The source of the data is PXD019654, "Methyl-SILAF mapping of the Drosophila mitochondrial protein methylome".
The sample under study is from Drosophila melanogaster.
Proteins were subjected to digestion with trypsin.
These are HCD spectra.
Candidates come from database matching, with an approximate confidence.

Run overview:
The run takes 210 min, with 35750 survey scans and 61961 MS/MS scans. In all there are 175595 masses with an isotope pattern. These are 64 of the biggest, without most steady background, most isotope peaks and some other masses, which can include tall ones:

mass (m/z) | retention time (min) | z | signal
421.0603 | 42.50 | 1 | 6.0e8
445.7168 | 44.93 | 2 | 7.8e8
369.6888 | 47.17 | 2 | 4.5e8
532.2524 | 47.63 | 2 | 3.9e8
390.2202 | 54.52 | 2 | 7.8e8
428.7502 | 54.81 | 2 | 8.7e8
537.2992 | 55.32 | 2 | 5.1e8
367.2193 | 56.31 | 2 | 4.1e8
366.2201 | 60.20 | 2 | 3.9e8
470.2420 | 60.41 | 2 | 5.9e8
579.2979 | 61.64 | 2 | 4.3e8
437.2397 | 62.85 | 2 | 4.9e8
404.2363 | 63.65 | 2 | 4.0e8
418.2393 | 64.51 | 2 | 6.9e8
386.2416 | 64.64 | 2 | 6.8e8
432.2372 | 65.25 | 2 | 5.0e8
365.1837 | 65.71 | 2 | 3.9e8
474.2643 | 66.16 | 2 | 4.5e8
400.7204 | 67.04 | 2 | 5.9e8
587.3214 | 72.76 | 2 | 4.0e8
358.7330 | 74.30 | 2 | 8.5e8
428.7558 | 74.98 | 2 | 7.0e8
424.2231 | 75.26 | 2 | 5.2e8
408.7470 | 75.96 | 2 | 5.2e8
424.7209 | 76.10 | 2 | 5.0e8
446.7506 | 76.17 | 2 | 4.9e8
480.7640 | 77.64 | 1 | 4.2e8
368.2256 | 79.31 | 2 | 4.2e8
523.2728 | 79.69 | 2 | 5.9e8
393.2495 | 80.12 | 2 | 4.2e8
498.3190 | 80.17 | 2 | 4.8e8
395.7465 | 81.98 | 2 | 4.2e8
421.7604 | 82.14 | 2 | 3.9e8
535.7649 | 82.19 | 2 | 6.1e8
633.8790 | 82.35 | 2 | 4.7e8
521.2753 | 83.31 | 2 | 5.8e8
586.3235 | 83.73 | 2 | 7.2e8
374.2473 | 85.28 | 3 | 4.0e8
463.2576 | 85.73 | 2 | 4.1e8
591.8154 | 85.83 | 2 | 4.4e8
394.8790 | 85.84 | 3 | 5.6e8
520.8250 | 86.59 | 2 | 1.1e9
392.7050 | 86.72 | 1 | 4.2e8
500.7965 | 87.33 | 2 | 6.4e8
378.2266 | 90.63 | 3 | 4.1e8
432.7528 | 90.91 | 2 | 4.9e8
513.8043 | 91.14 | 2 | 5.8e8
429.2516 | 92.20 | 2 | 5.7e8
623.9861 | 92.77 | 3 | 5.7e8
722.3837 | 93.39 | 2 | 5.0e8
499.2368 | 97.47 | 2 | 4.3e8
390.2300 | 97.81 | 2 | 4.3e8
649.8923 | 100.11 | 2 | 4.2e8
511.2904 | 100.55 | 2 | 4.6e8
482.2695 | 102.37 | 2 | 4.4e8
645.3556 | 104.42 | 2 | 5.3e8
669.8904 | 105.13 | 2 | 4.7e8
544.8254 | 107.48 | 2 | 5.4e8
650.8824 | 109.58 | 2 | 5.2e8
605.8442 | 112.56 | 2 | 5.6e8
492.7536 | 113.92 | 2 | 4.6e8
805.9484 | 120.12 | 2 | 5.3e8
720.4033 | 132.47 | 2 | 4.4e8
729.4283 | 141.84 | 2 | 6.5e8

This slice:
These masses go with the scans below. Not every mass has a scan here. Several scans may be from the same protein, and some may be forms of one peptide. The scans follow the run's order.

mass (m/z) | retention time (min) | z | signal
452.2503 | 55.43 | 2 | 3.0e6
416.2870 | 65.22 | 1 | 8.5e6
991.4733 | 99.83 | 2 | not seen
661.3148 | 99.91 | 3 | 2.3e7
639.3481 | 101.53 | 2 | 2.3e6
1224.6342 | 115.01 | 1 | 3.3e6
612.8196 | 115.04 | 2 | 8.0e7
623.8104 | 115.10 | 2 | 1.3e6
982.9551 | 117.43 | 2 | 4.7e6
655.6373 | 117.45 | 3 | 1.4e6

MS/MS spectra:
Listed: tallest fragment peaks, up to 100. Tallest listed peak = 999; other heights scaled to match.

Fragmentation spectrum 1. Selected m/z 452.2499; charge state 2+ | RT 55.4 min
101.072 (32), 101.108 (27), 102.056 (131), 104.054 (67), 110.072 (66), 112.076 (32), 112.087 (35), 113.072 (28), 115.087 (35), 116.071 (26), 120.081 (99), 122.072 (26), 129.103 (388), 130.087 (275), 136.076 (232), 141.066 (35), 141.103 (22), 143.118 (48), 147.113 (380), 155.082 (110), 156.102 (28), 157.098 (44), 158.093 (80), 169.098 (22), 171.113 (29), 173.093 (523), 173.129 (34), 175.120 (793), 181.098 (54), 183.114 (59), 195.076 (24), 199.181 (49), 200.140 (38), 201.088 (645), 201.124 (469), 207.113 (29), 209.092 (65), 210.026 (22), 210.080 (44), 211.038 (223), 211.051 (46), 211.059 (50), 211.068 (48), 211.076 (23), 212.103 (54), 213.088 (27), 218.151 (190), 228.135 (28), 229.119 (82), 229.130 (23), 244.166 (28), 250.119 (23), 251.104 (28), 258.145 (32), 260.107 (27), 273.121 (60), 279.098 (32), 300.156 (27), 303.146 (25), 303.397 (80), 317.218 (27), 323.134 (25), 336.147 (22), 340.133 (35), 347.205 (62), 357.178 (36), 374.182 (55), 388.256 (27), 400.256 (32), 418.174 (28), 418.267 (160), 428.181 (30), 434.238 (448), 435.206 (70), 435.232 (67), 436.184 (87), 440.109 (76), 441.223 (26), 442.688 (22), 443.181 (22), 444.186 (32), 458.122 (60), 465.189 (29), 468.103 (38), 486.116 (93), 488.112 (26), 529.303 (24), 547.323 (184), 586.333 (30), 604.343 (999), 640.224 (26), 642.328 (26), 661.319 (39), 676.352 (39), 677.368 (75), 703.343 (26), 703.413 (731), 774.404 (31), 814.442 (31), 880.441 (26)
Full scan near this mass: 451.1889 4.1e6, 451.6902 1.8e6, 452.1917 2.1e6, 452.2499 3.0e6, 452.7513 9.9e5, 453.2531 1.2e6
Assignment: AEVGISTAR
Probability correct: 99%
From: Delta-1-pyrroline-5-carboxylate synthase (P5CS, Q9VNW6)
Peak annotations: 102.056: immonium E | 112.087: immonium R-NH3 | 129.103: internal-VG-CO | 143.118: internal-GI-CO | 157.098: internal-VG | 158.093: y1-NH3 | 171.113: internal-GI | 173.093: a2 | 173.129: internal-IS-CO | 175.120: y1 | 183.114: internal-IS-H2O | 201.088: b2 | 201.124: internal-IS | 229.119: internal-EV | 229.130: y2-NH3 | 258.145: internal-GIS | 300.156: b3 | 347.205: y3 | 357.178: b4 | 434.238: y4 | 547.323: y5 | 586.333: y6-H2O | 604.343: y6 | 703.413: y7 | 814.442: y8-H2O

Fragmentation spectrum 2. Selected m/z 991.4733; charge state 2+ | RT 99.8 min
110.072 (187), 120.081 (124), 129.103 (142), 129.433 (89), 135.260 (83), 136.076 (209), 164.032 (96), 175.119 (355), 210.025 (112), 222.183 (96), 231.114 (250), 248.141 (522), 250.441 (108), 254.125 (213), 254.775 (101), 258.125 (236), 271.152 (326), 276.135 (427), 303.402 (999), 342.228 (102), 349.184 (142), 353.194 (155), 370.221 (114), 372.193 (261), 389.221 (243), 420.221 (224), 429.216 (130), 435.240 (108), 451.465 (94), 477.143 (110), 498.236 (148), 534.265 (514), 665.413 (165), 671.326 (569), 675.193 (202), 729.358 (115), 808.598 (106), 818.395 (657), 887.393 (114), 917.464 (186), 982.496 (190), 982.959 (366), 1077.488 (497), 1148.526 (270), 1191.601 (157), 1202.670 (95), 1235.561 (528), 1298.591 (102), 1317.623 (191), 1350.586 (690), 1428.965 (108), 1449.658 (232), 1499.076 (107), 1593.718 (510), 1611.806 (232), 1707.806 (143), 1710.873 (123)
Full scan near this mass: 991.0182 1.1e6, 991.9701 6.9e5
Assignment: QFLGSVDSAC(+57.02)VFHNASSR
Probability correct: 90%
From: Delta-1-pyrroline-5-carboxylate synthase (P5CS, Q9VNW6)
Peak annotations: 110.072: immonium H | 120.081: immonium F | 175.119: y1 | 248.141: a2 | 258.125: b2-H2O | 276.135: b2 | 349.184: y3 | 372.193: b3-NH3 | 389.221: b3 | 420.221: y4 | 429.216: b4-NH3 | 534.265: y5 | 671.326: y6 | 729.358: b7-H2O | 818.395: y7 | 917.464: y8 | 982.959: prec-NH3(2+) | 1077.488: y9 | 1148.526: y10 | 1235.561: y11 | 1350.586: y12 | 1449.658: y13 | 1593.718: y15

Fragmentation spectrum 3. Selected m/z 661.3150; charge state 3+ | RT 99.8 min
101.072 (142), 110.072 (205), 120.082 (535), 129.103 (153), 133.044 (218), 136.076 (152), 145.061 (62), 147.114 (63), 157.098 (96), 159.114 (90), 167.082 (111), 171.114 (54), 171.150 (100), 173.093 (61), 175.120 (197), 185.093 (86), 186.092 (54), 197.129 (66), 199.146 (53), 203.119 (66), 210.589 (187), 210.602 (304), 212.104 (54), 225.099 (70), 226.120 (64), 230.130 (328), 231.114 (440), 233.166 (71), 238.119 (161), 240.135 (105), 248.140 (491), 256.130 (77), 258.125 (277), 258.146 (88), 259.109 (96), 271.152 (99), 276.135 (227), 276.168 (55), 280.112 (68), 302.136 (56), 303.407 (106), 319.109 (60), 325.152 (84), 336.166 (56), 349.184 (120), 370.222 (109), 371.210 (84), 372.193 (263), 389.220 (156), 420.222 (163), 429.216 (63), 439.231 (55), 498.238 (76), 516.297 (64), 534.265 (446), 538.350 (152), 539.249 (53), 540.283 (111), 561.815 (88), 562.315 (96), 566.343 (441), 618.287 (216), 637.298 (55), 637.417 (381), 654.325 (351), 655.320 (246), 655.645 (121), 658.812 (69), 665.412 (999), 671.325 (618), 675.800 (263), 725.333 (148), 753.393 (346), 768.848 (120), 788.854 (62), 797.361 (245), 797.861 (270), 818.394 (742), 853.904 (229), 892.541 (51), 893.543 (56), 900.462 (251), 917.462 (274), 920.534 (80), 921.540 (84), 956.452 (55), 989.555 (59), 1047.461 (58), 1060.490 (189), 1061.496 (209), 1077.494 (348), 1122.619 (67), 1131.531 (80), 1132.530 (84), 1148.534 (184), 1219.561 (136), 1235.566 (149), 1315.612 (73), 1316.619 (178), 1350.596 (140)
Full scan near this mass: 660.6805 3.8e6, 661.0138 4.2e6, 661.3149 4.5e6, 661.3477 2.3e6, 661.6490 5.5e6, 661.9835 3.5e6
The same neutral mass as scan 2, at another charge and at about the same time. Shared peaks include that scan's y5, y6, y7, y8, y9, y10, y11 and y12.
Assignment: QFLGSVDSAC(+57.02)VFHNASSR
Probability correct: 99%
From: Delta-1-pyrroline-5-carboxylate synthase (P5CS, Q9VNW6)
Peak annotations: 101.072: a1 | 110.072: immonium H | 120.082: immonium F | 133.044: immonium C(cam) | 145.061: internal-GS | 171.114: internal-LG | 175.120: y1 | 240.135: internal-LGS-H2O | 248.140: a2 | 258.125: b2-H2O | 258.146: internal-LGS | 259.109: b2-NH3 | 276.135: b2 | 302.136: internal-SVD | 319.109: internal-SAC(+57.02) | 336.166: y6(2+) | 349.184: y3 | 371.210: b3-H2O | 372.193: b3-NH3 | 389.220: b3 | 420.222: y4 | 429.216: b4-NH3 | 534.265: y5 | 539.249: y9(2+) | 618.287: y11(2+) | 655.645: prec-NH3(3+) | 671.325: y6 | 675.800: y12(2+) | 725.333: y13(2+) | 768.848: y14(2+) | 788.854: y15-NH3(2+) | 797.361: y15(2+) | 797.861: y15(2+) 13C | 818.394: y7 | 853.904: y16(2+) | 917.462: y8 | 1047.461: b10-H2O | 1077.494: y9 | 1148.534: y10 | 1235.566: y11 | 1350.596: y12

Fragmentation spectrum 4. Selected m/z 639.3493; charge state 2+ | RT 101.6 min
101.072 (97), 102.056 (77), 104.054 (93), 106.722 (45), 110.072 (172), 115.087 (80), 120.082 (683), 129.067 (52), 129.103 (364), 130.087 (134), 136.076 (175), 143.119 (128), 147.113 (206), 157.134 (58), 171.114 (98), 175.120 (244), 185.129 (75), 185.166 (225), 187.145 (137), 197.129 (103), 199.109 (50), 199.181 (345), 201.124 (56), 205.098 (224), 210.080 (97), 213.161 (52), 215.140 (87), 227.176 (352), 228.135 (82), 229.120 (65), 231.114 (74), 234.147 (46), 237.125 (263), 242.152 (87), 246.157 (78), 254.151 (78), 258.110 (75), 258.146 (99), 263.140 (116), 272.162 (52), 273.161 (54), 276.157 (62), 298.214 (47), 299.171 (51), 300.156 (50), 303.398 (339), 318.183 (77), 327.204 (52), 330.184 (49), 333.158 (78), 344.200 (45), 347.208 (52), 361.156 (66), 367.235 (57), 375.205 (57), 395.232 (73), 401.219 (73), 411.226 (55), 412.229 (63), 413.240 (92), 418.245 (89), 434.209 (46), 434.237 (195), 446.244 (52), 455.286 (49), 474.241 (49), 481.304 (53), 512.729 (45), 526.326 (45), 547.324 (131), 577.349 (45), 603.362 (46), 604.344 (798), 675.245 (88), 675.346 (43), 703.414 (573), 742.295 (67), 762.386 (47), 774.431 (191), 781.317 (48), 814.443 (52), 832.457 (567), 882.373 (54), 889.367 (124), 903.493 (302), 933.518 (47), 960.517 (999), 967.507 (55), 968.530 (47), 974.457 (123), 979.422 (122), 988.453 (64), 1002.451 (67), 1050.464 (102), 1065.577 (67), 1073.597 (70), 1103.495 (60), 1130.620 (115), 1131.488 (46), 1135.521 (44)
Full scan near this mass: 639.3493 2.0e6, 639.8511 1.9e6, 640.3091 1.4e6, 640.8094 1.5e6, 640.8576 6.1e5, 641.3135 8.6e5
Compared with scan 1, the neutral mass is about 374.20 Da heavier. Shared peaks include scan 1's y1, y3, y4, y5, y6 and y7.
Assignment: FGLGAEVGISTAR
Probability correct: 99%
From: Delta-1-pyrroline-5-carboxylate synthase (P5CS, Q9VNW6)
Peak annotations: 101.072: internal-GA-CO | 102.056: immonium E | 120.082: immonium F | 129.067: internal-GA | 143.119: internal-GL-CO | 171.114: internal-GL | 175.120: y1 | 201.124: internal-IS | 205.098: b2 | 228.135: internal-GLG | 229.120: internal-EV | 242.152: internal-LGA | 246.157: y2 | 258.110: internal-GAE | 258.146: internal-GIS | 299.171: internal-GLGA | 300.156: internal-AEV | 318.183: b3 | 347.208: y3 | 375.205: b4 | 418.245: a5 | 434.237: y4 | 446.244: b5 | 547.324: y5 | 604.344: y6 | 703.414: y7 | 814.443: y8-H2O | 832.457: y8 | 903.493: y9 | 960.517: y10 | 1073.597: y11 | 1130.620: y12
Probable second peptide in the scan: ILAPTDMDWSK [z=2] - 147.113: y1 | 227.176: b2 | 234.147: y2 | 298.214: b3 | 781.317: y6 | 882.373: y7 | 979.422: y8 | 1050.464: y9

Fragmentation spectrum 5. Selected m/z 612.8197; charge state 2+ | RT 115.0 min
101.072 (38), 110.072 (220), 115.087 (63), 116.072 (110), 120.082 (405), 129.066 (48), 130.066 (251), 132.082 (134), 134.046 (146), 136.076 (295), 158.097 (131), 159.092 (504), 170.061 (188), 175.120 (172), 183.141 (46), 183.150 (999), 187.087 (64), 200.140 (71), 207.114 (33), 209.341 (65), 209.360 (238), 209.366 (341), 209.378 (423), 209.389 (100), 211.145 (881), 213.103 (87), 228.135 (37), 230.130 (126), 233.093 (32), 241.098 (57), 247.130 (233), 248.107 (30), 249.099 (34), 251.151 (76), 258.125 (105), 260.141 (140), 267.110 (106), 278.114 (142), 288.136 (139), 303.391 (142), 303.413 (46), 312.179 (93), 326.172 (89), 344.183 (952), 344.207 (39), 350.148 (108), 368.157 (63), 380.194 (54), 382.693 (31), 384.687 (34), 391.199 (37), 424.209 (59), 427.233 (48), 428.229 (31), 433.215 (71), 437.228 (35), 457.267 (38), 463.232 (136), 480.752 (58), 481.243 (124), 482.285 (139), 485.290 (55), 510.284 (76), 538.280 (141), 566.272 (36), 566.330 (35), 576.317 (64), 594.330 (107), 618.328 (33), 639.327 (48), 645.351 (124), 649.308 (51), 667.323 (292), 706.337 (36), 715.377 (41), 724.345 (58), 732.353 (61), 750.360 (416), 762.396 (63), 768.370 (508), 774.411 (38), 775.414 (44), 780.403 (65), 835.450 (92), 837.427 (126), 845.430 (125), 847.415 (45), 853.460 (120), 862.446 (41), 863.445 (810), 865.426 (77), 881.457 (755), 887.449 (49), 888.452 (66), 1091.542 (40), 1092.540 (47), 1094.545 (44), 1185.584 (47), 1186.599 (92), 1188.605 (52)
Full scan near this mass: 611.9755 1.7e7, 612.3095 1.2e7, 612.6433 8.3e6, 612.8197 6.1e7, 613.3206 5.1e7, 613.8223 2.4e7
Assignment: TWLHETLPLD
Probability correct: 99%
From: Delta-1-pyrroline-5-carboxylate synthase (P5CS, Q9VNW6)
Peak annotations: 110.072: immonium H | 134.046: y1 | 159.092: immonium W | 247.130: y2 | 260.141: a2 | 288.136: b2 | 326.172: y3-H2O | 344.183: y3 | 350.148: internal-HET-H2O | 368.157: internal-HET | 380.194: internal-LHE | 384.687: b6(2+) | 457.267: y4 | 480.752: b8-H2O(2+) | 481.243: internal-LHET | 510.284: a4 | 538.280: b4 | 566.272: internal-WLHE | 639.327: a5 | 649.308: b5-H2O | 667.323: b5 | 750.360: b6-H2O | 768.370: b6 | 853.460: a7 | 863.445: b7-H2O | 881.457: b7

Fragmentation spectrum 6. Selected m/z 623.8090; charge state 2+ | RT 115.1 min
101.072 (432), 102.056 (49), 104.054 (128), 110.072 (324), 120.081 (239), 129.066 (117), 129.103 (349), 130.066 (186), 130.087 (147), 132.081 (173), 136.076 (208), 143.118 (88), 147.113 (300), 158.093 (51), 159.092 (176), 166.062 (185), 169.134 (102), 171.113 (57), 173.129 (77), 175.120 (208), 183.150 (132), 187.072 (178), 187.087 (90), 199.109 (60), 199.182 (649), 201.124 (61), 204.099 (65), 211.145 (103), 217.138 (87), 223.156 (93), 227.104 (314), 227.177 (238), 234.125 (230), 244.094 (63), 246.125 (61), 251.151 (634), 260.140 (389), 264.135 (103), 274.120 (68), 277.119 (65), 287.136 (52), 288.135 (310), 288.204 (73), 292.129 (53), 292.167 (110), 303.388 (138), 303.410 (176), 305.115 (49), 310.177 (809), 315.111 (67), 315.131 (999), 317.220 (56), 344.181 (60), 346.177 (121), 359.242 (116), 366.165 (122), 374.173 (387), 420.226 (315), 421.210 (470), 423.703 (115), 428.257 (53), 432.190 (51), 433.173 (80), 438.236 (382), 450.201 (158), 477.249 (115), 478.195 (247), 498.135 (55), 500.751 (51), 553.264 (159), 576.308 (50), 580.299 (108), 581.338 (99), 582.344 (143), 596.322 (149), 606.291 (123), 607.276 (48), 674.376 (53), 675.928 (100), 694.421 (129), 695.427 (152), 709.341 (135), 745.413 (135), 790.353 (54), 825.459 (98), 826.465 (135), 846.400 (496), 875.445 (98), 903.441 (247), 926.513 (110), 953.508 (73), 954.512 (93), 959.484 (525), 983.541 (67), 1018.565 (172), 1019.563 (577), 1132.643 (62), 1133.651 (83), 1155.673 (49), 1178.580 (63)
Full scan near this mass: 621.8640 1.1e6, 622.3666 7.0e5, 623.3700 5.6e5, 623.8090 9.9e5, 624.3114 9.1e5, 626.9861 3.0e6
Relative to scan 5, the neutral mass is about 21.98 Da heavier. Shared peaks include scan 5's b2 and y3. Moved by the same mass: scan 5's b6 to 790.353, b7 to 903.441.
Assignment: TWLHETLPLD plus a sodium ion in place of a proton (+21.982 Da), site not determined
Probability correct: 60%
Not ruled out: anything else (confidence 40%)
From: Delta-1-pyrroline-5-carboxylate synthase (P5CS, Q9VNW6), if the peptide is right
Peak annotations: 110.072: immonium H | 159.092: immonium W | 260.140: a2 | 288.135: b2 | 344.181: y3 | 423.703: y7(2+) | 500.751: b8(2+) | 709.341: y6 | 790.353: b6 | 846.400: y7 | 875.445: a7 | 903.441: b7 | 959.484: y8

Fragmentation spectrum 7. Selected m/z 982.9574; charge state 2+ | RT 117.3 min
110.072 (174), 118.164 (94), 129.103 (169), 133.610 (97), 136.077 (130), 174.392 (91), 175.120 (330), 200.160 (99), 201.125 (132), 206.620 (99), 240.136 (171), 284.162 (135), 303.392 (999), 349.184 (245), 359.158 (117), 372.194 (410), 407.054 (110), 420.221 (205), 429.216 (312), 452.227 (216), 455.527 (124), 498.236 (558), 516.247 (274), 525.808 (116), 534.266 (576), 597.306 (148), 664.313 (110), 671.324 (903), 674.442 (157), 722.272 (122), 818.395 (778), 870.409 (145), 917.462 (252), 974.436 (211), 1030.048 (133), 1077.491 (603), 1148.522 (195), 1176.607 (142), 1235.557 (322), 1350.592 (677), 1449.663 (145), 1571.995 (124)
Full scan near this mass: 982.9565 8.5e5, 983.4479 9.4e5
Relative to scan 3, the neutral mass is about 17.02 Da lighter. Shared peaks include that scan's y5, y6, y7, y8, y9, y10, y11 and y12. Shifted by that mass: that scan's b3 to 372.194.
Assignment: (-17.03)-QFLGSVDSAC(+57.02)VFHNASSR
Probability correct: 99%
From: Delta-1-pyrroline-5-carboxylate synthase (P5CS, Q9VNW6)
Peak annotations: 110.072: immonium H | 175.120: y1 | 349.184: y3 | 359.158: internal-GSVD | 372.194: b3 | 420.221: y4 | 429.216: b4 | 498.236: b5-H2O | 516.247: b5 | 534.266: y5 | 597.306: b6-H2O | 671.324: y6 | 818.395: y7 | 870.409: b9-H2O | 917.462: y8 | 974.436: prec-NH3(2+) | 1077.491: y9 | 1148.522: y10 | 1235.557: y11 | 1350.592: y12 | 1449.663: y13

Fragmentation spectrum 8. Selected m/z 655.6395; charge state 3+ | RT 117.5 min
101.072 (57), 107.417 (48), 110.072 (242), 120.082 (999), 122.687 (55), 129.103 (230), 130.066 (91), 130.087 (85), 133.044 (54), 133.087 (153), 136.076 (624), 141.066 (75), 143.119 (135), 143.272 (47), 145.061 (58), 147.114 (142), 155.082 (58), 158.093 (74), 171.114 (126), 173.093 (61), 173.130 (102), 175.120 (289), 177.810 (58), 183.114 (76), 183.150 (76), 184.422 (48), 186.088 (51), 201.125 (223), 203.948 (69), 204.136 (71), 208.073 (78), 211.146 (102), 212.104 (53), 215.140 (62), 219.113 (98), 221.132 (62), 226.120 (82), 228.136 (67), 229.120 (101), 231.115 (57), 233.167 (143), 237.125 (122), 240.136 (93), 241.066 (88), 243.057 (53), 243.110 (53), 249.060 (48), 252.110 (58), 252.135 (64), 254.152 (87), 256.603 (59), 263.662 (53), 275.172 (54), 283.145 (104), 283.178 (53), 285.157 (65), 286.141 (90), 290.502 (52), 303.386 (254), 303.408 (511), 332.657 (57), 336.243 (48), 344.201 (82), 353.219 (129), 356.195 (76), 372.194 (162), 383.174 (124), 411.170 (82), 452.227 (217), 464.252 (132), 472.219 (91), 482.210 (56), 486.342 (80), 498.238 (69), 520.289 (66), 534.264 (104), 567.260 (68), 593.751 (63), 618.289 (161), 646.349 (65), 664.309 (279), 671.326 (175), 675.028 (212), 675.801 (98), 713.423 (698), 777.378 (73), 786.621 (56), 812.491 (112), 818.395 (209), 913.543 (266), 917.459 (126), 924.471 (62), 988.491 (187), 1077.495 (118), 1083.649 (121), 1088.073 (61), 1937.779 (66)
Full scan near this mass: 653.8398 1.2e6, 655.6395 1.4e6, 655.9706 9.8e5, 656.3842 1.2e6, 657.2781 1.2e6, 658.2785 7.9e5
The same neutral mass as scan 7, at another charge and at about the same time. Shared peaks include that scan's b3, y1, y5, y6, y7, y8 and y9.
Assignment: (-17.03)-QFLGSVDSAC(+57.02)VFHNASSR
Probability correct: 99%
From: Delta-1-pyrroline-5-carboxylate synthase (P5CS, Q9VNW6)
Peak annotations: 101.072: immonium Q | 110.072: immonium H | 120.082: immonium F | 133.044: immonium C(cam) | 158.093: y1-NH3 | 175.120: y1 | 231.115: a2 | 344.201: a3 | 372.194: b3 | 498.238: b5-H2O | 534.264: y5 | 618.289: y11(2+) | 671.326: y6 | 675.801: y12(2+) | 818.395: y7 | 917.459: y8 | 1077.495: y9
Probable second peptide in the scan: EVGLTVPLDLGAK [z=2] - 147.114: y1 | 229.120: b2 | 275.172: y3 | 286.141: b3 | 713.423: y7 | 812.491: y8 | 913.543: y9 | 1083.649: y11

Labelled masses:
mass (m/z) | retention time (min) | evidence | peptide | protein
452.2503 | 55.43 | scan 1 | AEVGISTAR | P5CS
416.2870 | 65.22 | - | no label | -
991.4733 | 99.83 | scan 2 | QFLGSVDSAC(+57.02)VFHNASSR | P5CS
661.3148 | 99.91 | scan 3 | QFLGSVDSAC(+57.02)VFHNASSR | P5CS
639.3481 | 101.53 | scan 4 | FGLGAEVGISTAR | P5CS
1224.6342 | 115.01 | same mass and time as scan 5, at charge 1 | TWLHETLPLD | P5CS
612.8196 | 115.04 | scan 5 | TWLHETLPLD | P5CS
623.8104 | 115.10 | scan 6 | TWLHETLPLD plus a sodium ion in place of a proton (+21.982 Da), site not determined (uncertain) | P5CS, if the peptide is right
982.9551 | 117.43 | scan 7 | (-17.03)-QFLGSVDSAC(+57.02)VFHNASSR | P5CS
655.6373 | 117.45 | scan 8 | (-17.03)-QFLGSVDSAC(+57.02)VFHNASSR | P5CS

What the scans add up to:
- Scans 1, 2, 3, 4, 5, 7 and 8: 4 peptides of Delta-1-pyrroline-5-carboxylate synthase (P5CS, Q9VNW6). These scans cover residues 695-712, 719-731 and 767-776 of its 776 residues. Scan 6 may belong here too.